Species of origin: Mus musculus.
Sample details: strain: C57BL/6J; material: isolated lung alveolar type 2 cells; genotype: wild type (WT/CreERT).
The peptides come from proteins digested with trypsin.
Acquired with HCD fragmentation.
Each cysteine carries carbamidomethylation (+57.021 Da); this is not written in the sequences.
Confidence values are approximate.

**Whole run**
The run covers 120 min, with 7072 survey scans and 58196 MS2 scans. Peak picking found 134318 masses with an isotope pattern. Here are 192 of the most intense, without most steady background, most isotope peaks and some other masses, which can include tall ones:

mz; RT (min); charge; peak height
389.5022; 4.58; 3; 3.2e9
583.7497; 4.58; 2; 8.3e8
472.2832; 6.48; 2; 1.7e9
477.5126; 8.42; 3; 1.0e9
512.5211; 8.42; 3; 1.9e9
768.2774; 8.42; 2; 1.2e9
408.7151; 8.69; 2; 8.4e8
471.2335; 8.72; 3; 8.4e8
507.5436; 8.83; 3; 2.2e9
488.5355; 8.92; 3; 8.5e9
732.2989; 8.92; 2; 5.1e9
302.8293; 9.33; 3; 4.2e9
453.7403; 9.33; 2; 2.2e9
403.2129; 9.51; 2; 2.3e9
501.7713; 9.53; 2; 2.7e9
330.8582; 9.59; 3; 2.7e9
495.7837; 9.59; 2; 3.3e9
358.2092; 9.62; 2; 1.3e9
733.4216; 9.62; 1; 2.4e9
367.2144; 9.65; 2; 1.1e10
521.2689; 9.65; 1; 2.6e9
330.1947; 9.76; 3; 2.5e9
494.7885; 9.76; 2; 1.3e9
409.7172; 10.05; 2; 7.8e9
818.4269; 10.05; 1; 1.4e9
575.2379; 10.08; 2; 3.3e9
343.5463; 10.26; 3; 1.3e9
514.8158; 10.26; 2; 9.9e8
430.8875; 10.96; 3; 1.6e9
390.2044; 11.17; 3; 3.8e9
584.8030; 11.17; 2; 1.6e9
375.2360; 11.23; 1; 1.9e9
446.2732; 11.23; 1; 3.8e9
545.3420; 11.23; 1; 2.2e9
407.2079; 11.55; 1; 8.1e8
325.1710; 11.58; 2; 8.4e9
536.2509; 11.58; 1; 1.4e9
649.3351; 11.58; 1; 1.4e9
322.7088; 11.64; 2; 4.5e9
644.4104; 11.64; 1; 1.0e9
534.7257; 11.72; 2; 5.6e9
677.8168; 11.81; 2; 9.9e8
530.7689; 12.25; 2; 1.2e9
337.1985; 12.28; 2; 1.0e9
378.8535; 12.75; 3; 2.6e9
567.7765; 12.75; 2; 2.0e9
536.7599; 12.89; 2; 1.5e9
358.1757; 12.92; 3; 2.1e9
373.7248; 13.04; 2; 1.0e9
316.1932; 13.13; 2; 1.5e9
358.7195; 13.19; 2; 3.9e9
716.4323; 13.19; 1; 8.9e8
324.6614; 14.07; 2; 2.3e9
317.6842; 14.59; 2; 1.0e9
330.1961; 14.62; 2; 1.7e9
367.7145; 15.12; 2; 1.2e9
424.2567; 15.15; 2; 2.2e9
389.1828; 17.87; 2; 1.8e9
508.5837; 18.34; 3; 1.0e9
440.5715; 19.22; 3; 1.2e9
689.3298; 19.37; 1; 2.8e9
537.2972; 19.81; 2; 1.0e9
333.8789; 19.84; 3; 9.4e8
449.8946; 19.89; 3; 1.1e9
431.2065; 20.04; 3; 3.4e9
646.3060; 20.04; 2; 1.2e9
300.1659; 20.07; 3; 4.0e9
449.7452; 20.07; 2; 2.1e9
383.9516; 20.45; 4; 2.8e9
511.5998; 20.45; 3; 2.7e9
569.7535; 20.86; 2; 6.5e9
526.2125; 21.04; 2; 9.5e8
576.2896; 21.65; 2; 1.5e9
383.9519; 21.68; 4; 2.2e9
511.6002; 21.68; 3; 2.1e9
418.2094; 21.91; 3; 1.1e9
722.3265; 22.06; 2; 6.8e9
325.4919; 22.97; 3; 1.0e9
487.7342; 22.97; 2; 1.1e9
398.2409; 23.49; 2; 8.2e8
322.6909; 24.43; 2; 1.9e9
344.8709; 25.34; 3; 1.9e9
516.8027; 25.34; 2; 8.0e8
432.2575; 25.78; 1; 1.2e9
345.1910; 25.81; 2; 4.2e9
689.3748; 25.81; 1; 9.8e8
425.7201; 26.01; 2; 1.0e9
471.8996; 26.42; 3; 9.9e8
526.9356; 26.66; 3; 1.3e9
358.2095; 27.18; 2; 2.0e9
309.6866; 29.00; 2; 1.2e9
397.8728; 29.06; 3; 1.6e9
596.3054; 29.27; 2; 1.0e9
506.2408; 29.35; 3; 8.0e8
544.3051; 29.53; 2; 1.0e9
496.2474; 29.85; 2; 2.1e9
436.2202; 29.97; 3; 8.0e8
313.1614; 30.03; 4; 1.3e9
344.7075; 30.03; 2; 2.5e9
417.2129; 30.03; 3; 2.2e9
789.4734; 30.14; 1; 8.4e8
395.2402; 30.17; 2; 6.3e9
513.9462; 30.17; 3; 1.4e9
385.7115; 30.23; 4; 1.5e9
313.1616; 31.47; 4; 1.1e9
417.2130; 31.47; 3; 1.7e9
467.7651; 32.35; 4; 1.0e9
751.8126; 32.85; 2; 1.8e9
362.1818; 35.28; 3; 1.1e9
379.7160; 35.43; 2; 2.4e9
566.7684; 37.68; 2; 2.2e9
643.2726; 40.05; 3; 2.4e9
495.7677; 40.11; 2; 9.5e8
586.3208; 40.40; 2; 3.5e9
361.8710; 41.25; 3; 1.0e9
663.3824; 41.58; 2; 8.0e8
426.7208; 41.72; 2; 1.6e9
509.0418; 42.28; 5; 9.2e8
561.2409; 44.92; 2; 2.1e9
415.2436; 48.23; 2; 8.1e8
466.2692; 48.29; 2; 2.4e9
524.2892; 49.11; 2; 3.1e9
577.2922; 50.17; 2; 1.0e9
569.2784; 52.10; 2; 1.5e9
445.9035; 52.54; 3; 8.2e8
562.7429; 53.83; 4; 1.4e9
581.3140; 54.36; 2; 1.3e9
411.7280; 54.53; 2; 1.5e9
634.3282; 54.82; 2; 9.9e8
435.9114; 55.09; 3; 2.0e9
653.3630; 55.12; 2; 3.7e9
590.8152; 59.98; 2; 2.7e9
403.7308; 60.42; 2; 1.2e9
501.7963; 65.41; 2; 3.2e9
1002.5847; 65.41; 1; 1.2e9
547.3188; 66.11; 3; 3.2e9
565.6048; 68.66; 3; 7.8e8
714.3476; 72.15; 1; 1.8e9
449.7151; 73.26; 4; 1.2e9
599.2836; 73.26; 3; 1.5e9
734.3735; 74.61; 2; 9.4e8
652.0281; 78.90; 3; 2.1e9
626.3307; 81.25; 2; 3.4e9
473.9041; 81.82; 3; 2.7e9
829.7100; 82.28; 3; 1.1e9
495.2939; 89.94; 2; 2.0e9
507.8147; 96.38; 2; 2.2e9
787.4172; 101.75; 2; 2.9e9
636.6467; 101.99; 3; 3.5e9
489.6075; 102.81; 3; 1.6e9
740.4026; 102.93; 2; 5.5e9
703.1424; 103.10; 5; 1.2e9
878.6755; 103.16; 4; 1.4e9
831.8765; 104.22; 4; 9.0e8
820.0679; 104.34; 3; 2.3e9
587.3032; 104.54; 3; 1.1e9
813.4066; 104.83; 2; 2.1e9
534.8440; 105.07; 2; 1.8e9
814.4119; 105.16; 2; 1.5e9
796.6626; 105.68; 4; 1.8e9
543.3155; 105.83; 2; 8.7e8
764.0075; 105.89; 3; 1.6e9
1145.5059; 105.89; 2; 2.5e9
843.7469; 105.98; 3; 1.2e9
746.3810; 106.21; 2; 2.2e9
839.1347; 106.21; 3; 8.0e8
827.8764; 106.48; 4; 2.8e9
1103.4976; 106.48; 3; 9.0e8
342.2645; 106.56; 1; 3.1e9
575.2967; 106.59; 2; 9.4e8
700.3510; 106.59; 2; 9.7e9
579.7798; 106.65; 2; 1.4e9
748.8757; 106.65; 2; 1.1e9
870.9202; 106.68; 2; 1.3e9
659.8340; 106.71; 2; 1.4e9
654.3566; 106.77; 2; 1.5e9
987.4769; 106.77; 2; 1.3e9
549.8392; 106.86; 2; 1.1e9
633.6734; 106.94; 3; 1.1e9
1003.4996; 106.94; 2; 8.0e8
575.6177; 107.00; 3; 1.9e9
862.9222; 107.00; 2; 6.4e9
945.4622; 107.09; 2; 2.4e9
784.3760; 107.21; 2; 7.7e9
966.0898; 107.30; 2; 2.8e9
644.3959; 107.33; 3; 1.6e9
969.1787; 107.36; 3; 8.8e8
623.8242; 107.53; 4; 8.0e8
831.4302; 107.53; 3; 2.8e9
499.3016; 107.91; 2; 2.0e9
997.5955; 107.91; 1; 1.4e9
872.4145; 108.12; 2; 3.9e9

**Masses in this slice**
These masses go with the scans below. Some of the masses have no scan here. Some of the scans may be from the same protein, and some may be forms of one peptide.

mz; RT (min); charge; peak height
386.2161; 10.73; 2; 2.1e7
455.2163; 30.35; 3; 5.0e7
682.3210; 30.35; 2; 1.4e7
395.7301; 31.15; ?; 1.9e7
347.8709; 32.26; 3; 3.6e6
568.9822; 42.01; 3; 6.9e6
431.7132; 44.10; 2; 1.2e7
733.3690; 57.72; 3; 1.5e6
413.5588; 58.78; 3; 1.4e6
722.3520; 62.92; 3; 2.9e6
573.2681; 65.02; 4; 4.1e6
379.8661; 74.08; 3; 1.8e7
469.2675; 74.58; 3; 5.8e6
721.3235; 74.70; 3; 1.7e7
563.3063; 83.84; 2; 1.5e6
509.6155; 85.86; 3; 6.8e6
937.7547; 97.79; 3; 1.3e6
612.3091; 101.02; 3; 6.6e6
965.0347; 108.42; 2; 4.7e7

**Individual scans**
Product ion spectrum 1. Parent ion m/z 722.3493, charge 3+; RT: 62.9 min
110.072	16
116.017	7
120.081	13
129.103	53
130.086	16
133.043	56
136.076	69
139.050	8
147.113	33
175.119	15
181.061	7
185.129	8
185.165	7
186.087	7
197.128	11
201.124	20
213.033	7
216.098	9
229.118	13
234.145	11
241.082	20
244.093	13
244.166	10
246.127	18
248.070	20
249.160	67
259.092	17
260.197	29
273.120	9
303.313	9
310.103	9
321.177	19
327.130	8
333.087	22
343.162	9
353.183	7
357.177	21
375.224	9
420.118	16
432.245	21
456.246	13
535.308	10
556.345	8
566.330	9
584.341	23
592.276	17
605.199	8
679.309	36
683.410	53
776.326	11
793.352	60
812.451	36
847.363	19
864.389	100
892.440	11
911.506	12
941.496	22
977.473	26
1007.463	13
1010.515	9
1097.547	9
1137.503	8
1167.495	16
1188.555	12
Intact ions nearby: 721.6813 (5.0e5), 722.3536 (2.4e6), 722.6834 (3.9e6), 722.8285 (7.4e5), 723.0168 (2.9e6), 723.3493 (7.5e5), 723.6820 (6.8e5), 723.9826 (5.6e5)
Suggested sequence: KVNELVEESCIANSCGDLK
Certainty: 0.99
Ion assignments:
864.389: y8
793.352: y7
133.043: immonium C(cam)
129.103: y1-H2O
683.410: b6
679.309: y6
812.451: b7
147.113: y1
260.197: y2
977.473: y9
584.341: b5
333.087: int(CGD)
941.496: b8
357.177: int(NEL)
432.245: y4
248.070: int(SC)
201.124: int(VE-CO)
241.082: int(EE-H2O)
847.363: y8-NH3
592.276: y5
259.092: int(EE)
130.086: y1-NH3
420.118: int(SCGD)
244.093: int(NE)
456.246: int(VNEL)
229.118: int(VE)
1188.555: b10
776.326: y7-NH3
566.330: b5-H2O
343.162: int(VNE)
273.120: int(ANS)
1010.515: b9-H2O
216.098: int(NE-CO)
375.224: y3
185.129: int(IA)
1137.503: y10
556.345: a5
186.087: int(AN)

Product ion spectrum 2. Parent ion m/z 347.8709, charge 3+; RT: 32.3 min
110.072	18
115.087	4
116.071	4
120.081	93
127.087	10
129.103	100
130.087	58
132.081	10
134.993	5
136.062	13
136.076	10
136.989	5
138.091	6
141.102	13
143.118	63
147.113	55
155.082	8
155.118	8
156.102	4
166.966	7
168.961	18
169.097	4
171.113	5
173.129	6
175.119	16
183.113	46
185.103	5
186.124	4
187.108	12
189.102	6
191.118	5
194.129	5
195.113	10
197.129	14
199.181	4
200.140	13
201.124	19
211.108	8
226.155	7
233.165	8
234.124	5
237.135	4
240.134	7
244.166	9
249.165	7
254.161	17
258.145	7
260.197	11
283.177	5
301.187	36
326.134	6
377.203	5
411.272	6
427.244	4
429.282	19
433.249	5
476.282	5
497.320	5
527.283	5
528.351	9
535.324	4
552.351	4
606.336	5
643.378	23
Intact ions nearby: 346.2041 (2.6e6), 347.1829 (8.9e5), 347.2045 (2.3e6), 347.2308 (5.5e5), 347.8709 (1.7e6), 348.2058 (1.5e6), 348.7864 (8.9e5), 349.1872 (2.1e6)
Suggested sequence: GLEVDVKGPK
Certainty: 0.99
Ion assignments:
129.103: y1-H2O
143.118: a2
130.087: y1-NH3
147.113: y1
301.187: y3
643.378: y6
429.282: y4
528.351: y5
244.166: y2
226.155: y2-H2O
411.272: y4-H2O
171.113: b2
283.177: y3-H2O
427.244: y8-H2O++

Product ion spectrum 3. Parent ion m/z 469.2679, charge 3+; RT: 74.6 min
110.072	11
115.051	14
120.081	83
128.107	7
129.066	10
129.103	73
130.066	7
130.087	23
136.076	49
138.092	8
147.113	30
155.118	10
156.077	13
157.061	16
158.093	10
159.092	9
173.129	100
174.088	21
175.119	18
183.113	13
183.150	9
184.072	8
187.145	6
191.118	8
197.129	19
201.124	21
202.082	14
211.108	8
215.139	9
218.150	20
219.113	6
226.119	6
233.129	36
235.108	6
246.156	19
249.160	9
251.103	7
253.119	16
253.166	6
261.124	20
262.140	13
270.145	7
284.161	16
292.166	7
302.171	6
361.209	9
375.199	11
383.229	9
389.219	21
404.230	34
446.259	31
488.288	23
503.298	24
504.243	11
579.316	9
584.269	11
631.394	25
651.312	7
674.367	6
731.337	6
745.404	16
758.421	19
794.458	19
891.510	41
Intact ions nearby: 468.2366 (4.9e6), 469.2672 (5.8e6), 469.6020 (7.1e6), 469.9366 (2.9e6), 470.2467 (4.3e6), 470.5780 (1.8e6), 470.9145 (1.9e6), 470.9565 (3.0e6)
Suggested sequence: NSITVPYKVWAK
Certainty: 0.99
Ion assignments:
129.103: y1-H2O
136.076: immonium Y
891.510: y7
404.230: y3
446.259: y7++
147.113: y1
631.394: y5
503.298: y4
488.288: int(VPYK)
130.087: y1-NH3
201.124: y2-NH3
389.219: y6-NH3++
174.088: a2
218.150: y2
794.458: y6
745.404: int(PYKVWA)
284.161: int(SIT-H2O)
202.082: b2
159.092: immonium W
184.072: b2-H2O
674.367: int(PYKVW)
302.171: int(SIT)

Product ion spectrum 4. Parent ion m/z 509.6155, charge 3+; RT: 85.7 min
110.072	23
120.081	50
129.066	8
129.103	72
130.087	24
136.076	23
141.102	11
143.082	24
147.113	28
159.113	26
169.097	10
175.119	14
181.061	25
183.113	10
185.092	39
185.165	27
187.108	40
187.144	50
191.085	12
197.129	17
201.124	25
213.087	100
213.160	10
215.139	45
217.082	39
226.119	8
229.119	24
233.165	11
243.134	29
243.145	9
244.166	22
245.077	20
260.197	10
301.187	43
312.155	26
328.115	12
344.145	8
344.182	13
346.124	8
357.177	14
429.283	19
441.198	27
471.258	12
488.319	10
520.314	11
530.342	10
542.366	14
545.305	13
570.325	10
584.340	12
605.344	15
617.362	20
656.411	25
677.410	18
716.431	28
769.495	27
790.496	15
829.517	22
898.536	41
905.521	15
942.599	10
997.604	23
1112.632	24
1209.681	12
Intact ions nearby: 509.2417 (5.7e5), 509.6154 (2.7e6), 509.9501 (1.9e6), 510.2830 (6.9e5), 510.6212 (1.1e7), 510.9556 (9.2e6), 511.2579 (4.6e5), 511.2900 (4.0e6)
Suggested sequence: VSMPDVELNLKGPK
Certainty: 0.99
Ion assignments:
129.103: y1-H2O
301.187: y3
898.536: y8
187.108: b2
147.113: y1
769.495: y7
441.198: int(PDVE)
159.113: a2
312.155: int(PDV)
656.411: y6
1112.632: y10
130.087: y1-NH3
997.604: y9
244.166: y2
429.283: y4
605.344: y11++
357.177: int(ELN)
542.366: y5
1209.681: y11
169.097: b2-H2O
344.145: int(DVE)

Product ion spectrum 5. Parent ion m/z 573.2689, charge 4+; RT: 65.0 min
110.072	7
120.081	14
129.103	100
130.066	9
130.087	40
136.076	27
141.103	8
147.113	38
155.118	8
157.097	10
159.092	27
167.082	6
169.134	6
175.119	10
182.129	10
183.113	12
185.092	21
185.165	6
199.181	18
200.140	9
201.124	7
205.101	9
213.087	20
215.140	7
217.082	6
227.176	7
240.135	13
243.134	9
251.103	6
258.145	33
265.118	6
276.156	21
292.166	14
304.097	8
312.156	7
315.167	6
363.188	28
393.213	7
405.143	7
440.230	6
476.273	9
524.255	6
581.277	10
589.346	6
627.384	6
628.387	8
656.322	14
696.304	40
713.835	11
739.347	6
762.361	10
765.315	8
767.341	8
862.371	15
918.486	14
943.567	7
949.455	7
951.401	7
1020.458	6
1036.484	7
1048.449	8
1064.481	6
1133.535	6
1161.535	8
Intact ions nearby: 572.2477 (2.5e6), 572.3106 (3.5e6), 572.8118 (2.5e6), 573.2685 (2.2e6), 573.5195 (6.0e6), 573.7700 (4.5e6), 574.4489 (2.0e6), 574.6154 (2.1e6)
Suggested sequence: KYTMGDAPDYDRSQWLSEK
Certainty: 0.99
Ion assignments:
129.103: y1-H2O
696.304: b6
130.087: y1-NH3
147.113: y1
258.145: y2-H2O
363.188: y3
159.092: immonium W
136.076: immonium Y
276.156: y2
185.092: int(PD-CO)
213.087: int(PD)
292.166: b2
656.322: y10++
183.113: int(LS-H2O)
713.835: y11++
762.361: y12++
581.277: b5
476.273: y4
304.097: int(MGD)
767.341: b7
405.143: int(TMGD)
393.213: b3
201.124: int(LS)
265.118: int(YT)
217.082: int(SE)
524.255: b4
739.347: a7

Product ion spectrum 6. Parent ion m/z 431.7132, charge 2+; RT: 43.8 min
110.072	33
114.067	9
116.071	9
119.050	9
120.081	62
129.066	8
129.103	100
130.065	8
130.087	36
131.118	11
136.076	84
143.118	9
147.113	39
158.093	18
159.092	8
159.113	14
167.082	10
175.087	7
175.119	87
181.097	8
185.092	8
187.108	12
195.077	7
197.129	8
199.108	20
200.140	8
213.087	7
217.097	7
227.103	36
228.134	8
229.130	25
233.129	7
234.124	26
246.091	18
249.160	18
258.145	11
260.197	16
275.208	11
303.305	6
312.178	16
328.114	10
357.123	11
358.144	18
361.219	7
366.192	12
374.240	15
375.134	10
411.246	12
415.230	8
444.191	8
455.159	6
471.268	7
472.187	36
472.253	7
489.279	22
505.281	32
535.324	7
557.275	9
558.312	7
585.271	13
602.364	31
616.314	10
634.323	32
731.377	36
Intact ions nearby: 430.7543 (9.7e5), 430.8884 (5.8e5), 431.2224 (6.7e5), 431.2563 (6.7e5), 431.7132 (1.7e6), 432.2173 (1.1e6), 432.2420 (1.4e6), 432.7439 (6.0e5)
Suggested sequence: MPEMNIK
Certainty: 0.99
Ion assignments:
129.103: y1-H2O
147.113: y1
472.187: int(PEMN)
731.377: y6
130.087: y1-NH3
505.281: y4
634.323: y5
358.144: b3
260.197: y2
374.240: y3
585.271: int(PEMNI)
366.192: y6++
357.123: int(EMN-H2O)
616.314: y5-H2O
375.134: int(EMN)

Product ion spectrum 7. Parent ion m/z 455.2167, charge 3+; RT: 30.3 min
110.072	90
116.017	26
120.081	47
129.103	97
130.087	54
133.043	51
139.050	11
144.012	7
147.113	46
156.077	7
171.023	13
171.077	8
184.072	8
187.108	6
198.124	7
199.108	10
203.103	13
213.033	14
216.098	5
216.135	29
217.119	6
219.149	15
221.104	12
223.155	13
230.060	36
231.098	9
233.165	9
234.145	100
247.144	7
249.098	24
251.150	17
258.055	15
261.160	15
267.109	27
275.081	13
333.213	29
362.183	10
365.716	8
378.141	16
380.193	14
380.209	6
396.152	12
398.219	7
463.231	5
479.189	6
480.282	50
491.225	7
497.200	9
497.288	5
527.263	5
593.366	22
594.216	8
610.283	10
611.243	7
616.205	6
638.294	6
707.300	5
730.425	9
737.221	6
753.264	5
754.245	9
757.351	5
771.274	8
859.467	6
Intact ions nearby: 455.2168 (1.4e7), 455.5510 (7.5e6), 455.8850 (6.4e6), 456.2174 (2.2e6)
Suggested sequence: CNTEEHIFVSK
Certainty: 0.99
Ion assignments:
234.145: y2
129.103: y1-H2O
110.072: immonium H
130.087: y1-NH3
133.043: a1
480.282: y4
120.081: immonium F
147.113: y1
216.135: y2-H2O
333.213: y3
267.109: int(EH)
249.098: int(EH-H2O)
593.366: y5
251.150: int(HI)
378.141: int(EEH-H2O)
261.160: int(IF)
219.149: int(FV-CO)
258.055: b2-NH3
380.193: int(EHI)
275.081: b2
223.155: int(HI-CO)
203.103: int(TE-CO)
396.152: int(EEH)
362.183: int(EHI-H2O)
233.165: int(IF-CO)
730.425: y6
231.098: int(TE)
754.245: b6-NH3
497.200: int(TEEH)
365.716: y6++
771.274: b6
398.219: int(HIF)
247.144: int(FV)
616.205: b5-H2O
859.467: y7
217.119: y2-NH3
187.108: int(VS)
497.288: int(HIFV)
753.264: b6-H2O
216.098: int(NT)
527.263: int(EHIF)

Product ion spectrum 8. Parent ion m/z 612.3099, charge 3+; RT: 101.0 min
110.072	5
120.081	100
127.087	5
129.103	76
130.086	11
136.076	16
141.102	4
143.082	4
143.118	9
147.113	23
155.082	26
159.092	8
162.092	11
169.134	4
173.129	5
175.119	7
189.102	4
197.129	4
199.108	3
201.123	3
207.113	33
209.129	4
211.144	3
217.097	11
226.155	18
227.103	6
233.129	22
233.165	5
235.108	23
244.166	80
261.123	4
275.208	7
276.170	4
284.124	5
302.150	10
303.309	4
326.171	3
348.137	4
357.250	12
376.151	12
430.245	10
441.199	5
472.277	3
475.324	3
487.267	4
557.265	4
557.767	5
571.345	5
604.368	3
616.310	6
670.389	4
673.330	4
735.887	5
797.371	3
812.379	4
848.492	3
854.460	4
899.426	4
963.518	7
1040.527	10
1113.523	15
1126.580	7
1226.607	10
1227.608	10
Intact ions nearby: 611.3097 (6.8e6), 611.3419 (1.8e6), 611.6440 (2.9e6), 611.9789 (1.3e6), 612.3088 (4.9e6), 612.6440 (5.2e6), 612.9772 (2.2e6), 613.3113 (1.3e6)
Suggested sequence: FSMPGFKGEGPEVDIPK
Certainty: 0.99
Ion assignments:
120.081: immonium F
244.166: y2
129.103: y1-H2O
207.113: a2
155.082: int(PG)
147.113: y1
235.108: b2
226.155: y2-H2O
357.250: y3
217.097: b2-H2O
130.086: y1-NH3
1040.527: y10
302.150: int(PGF)
430.245: int(PGFK)
227.103: int(PE)
616.310: int(PGFKGE)
127.087: int(PG-CO)
441.199: int(PEVD)
571.345: y5
284.124: int(EGP)
276.170: int(FK)
854.460: y8
348.137: b3-H2O
487.267: int(PGFKG)
211.144: int(IP)
472.277: y4
199.108: int(PE-CO)
326.171: int(PEV)

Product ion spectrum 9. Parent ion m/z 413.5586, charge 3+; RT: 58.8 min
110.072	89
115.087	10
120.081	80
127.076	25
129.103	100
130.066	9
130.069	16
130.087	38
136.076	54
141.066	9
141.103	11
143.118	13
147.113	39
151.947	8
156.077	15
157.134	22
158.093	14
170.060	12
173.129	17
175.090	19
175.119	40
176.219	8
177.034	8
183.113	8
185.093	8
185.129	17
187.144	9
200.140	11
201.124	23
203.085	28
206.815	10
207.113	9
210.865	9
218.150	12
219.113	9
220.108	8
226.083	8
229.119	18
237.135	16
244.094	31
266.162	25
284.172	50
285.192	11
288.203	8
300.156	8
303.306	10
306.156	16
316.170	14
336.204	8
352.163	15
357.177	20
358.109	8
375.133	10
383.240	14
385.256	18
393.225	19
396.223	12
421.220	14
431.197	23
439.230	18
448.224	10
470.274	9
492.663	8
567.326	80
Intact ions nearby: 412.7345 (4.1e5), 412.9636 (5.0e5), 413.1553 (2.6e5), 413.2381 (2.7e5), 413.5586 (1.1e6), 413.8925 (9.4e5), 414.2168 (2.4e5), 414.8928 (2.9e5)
Suggested sequence: MALDQIPSVHK
Certainty: 0.99
Ion assignments:
129.103: y1-H2O
110.072: immonium H
567.326: y5
284.172: y2
147.113: y1
130.087: y1-NH3
203.085: b2
266.162: y2-H2O
431.197: b4
357.177: int(LDQ)
175.090: a2
421.220: int(PSVH)
383.240: y3
316.170: b3
396.223: y7-NH3++
470.274: y4
300.156: int(ALD)

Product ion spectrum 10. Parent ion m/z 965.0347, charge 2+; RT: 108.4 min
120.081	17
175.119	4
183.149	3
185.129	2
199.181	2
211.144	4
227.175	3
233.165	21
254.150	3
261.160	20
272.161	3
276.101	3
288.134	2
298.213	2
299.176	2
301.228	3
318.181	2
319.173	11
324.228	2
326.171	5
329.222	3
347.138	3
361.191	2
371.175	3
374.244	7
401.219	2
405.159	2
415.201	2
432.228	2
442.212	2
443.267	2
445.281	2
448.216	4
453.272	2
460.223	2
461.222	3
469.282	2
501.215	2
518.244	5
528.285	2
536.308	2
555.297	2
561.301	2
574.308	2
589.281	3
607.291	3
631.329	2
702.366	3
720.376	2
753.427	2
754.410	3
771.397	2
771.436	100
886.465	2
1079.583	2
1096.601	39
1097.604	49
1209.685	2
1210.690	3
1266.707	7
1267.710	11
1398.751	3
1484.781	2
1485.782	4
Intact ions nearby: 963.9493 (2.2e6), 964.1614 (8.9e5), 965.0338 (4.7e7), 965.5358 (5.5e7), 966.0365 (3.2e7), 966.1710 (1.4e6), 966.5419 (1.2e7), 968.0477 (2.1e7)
Suggested sequence: FILASMGIPLDPLIEGSR
Certainty: 0.99
Ion assignments:
771.436: y7
1097.604: y10 isotope
1096.601: y10
233.165: a2
261.160: b2
120.081: immonium F
319.173: y3
374.244: b3
1266.707: y12
326.171: int(PLD)
448.216: y4
211.144: int(IP)
175.119: y1
754.410: y7-NH3
254.150: int(LAS-H2O)
347.138: int(ASMG)
183.149: int(IP-CO)
276.101: int(SMG)
272.161: int(LAS)
702.366: b7-H2O
227.175: int(IL)
1210.690: y11 isotope
886.465: y8
445.281: b4
753.427: y7-H2O
185.129: int(LA)
720.376: b7
1079.583: y10-NH3
536.308: int(PLDPL)
1209.685: y11
453.272: int(PLIE)
324.228: int(IPL)
561.301: y5
199.181: int(IL-CO)
298.213: int(ILA)
1484.781: y14

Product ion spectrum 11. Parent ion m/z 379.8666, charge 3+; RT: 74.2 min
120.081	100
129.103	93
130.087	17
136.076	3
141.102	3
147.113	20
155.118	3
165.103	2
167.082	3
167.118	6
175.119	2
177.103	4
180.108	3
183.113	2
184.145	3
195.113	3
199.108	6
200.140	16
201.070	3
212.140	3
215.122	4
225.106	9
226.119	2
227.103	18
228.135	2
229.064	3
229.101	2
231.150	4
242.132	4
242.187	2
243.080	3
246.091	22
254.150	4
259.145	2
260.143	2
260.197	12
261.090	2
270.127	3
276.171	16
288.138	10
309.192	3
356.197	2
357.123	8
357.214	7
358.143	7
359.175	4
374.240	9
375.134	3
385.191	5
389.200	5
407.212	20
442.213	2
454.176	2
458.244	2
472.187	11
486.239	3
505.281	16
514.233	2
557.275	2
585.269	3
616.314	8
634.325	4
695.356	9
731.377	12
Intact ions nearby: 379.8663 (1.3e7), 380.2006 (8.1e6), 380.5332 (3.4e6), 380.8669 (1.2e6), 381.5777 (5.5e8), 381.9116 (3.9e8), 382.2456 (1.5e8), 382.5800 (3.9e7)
Compared with scan 6, this peptide measures about 275.17 Da heavier. Shared peaks include scan 6's y1, y2, y3, y4, y5 and y6.
Suggested sequence: FKMPEMNIK
Certainty: 0.99
Ion assignments:
120.081: immonium F
129.103: y1-H2O
246.091: int(MN)
147.113: y1
407.212: b3
227.103: int(PE)
130.087: y1-NH3
505.281: y4
200.140: int(NI-CO)
276.171: b2
260.197: y2
731.377: y6
472.187: int(PEMN)
374.240: y3
616.314: y5-H2O
357.123: int(EMN-H2O)
358.143: int(MPE)
357.214: y3-NH3
199.108: int(PE-CO)
389.200: b3-H2O
359.175: int(MNI)
634.325: y5
585.269: int(PEMNI)
375.134: int(EMN)
486.239: int(KMPE)
243.080: int(EM-H2O)
229.101: int(MP)
228.135: int(NI)
259.145: b2-NH3
260.143: int(KM)
242.187: y2-H2O
261.090: int(EM)

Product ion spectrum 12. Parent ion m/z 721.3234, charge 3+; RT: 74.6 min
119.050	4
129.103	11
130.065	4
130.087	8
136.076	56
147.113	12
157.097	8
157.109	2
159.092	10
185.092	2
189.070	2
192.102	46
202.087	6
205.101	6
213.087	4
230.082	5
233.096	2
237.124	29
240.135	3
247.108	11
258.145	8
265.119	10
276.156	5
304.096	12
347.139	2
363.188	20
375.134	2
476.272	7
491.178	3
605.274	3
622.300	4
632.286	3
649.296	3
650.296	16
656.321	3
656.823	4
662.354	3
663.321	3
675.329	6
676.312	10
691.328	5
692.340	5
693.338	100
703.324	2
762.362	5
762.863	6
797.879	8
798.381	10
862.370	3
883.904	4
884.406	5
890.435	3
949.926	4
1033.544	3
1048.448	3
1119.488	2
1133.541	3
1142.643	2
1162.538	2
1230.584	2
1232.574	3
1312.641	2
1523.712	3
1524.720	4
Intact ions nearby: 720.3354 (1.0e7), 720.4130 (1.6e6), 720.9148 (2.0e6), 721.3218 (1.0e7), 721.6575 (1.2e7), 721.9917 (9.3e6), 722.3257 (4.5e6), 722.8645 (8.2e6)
Compared with scan 5, the neutral mass is about 128.10 Da lighter. Recurring here: scan 5's y1, y2, y3, y4, y10++ and y12++. Shifted by that mass: that scan's b3 to 265.119 (b2 here).
Suggested sequence: YTMGDAPDYDRSQWLSEK
Certainty: 0.99
Ion assignments:
136.076: immonium Y
237.124: a2
363.188: y3
147.113: y1
304.096: int(MGD)
247.108: b2-H2O
129.103: y1-H2O
265.119: b2
798.381: y13++ isotope
159.092: immonium W
797.879: y13++
130.087: y1-NH3
258.145: y2-H2O
476.272: y4
762.863: y12++ isotope
276.156: y2
884.406: y15++ isotope
762.362: y12++
1524.720: y12 isotope
883.904: y15++
656.823: y10++ isotope
1033.544: y8
1523.712: y12
491.178: int(PDYD)
662.354: y5
656.321: y10++
375.134: int(MGDA)

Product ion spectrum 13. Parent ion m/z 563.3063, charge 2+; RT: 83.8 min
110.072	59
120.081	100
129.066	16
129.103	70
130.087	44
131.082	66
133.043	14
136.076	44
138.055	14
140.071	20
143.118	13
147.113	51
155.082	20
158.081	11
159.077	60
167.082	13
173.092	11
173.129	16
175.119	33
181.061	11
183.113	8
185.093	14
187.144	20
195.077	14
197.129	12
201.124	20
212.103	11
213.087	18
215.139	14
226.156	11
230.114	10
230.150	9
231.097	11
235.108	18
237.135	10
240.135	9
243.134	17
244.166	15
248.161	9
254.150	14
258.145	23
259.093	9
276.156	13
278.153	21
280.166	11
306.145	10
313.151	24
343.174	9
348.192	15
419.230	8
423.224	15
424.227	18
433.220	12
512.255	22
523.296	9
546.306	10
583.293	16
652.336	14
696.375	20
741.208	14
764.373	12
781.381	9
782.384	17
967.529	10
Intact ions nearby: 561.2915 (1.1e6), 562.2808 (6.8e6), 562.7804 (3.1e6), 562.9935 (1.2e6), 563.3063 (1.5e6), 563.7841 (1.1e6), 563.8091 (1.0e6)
Suggested sequence: SAATVLAYAMK
Certainty: 0.99
Ion assignments:
129.103: y1-H2O
131.082: a2
159.077: b2
147.113: y1
136.076: immonium Y
130.087: y1-NH3
313.151: b4-H2O
512.255: y4
278.153: y2
696.375: y6
583.293: y5
348.192: int(LAY)
212.103: b3-H2O
306.145: int(AYA)
230.114: b3
967.529: y9
419.230: int(LAYA)

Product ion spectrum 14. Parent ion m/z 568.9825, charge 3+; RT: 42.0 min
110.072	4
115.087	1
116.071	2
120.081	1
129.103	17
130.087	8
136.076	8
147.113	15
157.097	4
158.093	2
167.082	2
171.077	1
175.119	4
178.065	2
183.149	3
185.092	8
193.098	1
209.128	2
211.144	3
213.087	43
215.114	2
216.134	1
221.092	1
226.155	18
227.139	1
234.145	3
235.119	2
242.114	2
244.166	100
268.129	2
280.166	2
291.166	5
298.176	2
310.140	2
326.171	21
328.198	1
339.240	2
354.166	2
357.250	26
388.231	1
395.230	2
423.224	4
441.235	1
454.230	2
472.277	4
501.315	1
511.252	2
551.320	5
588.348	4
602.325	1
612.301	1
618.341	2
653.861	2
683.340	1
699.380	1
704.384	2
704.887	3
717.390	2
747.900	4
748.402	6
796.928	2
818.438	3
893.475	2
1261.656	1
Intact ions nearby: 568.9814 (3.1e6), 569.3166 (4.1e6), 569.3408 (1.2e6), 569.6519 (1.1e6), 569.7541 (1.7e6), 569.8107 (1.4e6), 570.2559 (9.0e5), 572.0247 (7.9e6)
Suggested sequence: IPSTAVSRPIATGYGSK
Certainty: 0.99
Ion assignments:
129.103: y1-H2O
147.113: y1
136.076: immonium Y
130.087: y1-NH3
748.402: y15++ isotope
551.320: b6-H2O
291.166: y3
747.900: y15++
211.144: b2
183.149: a2
234.145: y2
704.887: y14++ isotope
893.475: y9
511.252: y5
280.166: b3-H2O
618.341: y12++
704.384: y14++
298.176: b3
653.861: y13++
454.230: y4
683.340: y7
699.380: b14-NH3++
612.301: y6
216.134: y2-H2O

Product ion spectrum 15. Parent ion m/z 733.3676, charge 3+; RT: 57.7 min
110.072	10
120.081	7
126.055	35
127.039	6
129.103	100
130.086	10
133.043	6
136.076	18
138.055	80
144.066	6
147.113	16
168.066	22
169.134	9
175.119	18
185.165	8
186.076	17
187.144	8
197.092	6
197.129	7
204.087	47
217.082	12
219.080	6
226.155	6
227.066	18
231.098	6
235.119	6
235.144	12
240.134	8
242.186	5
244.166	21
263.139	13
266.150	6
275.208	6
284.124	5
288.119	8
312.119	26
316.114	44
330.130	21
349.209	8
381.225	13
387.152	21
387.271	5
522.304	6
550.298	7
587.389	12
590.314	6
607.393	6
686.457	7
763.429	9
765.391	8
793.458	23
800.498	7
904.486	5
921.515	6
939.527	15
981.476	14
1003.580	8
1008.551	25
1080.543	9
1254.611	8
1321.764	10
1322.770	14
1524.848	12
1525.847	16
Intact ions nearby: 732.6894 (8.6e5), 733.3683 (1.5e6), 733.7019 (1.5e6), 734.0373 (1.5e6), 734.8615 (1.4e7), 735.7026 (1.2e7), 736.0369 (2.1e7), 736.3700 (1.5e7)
Suggested sequence: VYMKNVTVVLR plus an N-glycan near 876 Da; its composition is open
Certainty: 0.90
Ion assignments:
138.055: HexNAc fragment
204.087: HexNAc
168.066: HexNAc-2H2O
175.119: y1
136.076: immonium Y
186.076: HexNAc-H2O
1525.847: Y1 isotope
1322.770: Y0 isotope
263.139: b2
235.144: a2
1524.848: Y1
587.389: y5
1321.764: Y0
800.498: y7
686.457: y6
144.066: HexNAc fragment
387.271: y3

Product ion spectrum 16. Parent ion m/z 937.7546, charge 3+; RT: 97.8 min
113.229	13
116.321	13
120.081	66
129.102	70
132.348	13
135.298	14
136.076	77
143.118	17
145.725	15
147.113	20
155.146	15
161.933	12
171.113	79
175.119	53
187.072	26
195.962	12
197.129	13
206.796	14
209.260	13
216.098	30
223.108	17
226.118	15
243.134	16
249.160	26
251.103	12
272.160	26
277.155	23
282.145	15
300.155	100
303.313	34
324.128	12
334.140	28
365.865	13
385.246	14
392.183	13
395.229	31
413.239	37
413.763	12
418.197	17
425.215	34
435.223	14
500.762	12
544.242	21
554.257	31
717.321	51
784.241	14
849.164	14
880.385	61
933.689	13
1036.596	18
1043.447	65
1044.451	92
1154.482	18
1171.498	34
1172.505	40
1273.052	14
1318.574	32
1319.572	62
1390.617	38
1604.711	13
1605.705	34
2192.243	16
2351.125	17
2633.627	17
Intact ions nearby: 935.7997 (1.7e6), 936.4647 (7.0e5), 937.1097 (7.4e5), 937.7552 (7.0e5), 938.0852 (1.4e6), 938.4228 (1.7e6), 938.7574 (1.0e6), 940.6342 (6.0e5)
Suggested sequence: LGELYDSEGDKSQAFQYYYESYR
Certainty: 0.99
Ion assignments:
300.155: b3
171.113: b2
136.076: immonium Y
120.081: immonium F
1043.447: y7
880.385: y6
175.119: y1
717.321: y5
1172.505: y8 isotope
413.239: b4
1171.498: y8
425.215: y3
1318.574: y9
554.257: y4
395.229: b4-H2O
216.098: int(SQ)
187.072: int(GE)
249.160: int(LY-CO)
272.160: a3
277.155: int(LY)
1154.482: y8-NH3
223.108: int(SY-CO)
143.118: a2
243.134: int(EL)
282.145: b3-H2O
385.246: a4
1604.711: y12
392.183: int(LYD)
251.103: int(SY)

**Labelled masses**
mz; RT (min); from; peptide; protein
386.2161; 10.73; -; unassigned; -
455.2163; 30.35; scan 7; CNTEEHIFVSK; Lamp1
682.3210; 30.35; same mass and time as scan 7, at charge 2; CNTEEHIFVSK; Lamp1
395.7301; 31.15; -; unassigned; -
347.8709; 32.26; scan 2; GLEVDVKGPK; Ahnak
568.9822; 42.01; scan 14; IPSTAVSRPIATGYGSK; Ift88
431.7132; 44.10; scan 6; MPEMNIK; Ahnak
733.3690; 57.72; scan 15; VYMKNVTVVLR with an N-glycan of about 876 Da, composition not settled; Lamp1
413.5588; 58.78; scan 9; MALDQIPSVHK; Ift88
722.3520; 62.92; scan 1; KVNELVEESCIANSCGDLK; Ift88
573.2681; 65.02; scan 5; KYTMGDAPDYDRSQWLSEK; Gstm2
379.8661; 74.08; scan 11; FKMPEMNIK; Ahnak
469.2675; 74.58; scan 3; NSITVPYKVWAK; Pura
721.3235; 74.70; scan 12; YTMGDAPDYDRSQWLSEK; Gstm2 (or a close relative)
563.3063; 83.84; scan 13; SAATVLAYAMK; Ssh3
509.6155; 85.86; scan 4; VSMPDVELNLKGPK; Ahnak
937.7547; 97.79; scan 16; LGELYDSEGDKSQAFQYYYESYR; Ift88
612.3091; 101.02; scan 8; FSMPGFKGEGPEVDIPK; Ahnak
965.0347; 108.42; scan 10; FILASMGIPLDPLIEGSR; Scgb3a1

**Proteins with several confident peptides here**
- Scans 1, 9, 14 and 16: 4 peptides of Intraflagellar transport protein 88 homolog (Ift88, Q61371). These scans cover residues 55-71, 143-161, 257-267 and 592-614 of its 824 residues.
- Scans 2, 4, 6, 8 and 11: 5 peptides of AHNAK nucleoprotein (Ahnak, E9Q616). These scans cover residues 606-615, 935-941, 1308-1316, 1513-1529 and 3143-3156 of its 5656 residues.
- Scans 5 and 12: 2 peptides of Glutathione S-transferase Mu 2 (Gstm2, P15626). These scans cover residues 32-50 of its 218 residues. 1 of the peptides could also come from a close relative.
- Scans 7 and 15: 2 peptides of Lysosome-associated membrane glycoprotein 1 (Lamp1, P11438). These scans cover residues 155-165 and 327-337 of its 406 residues.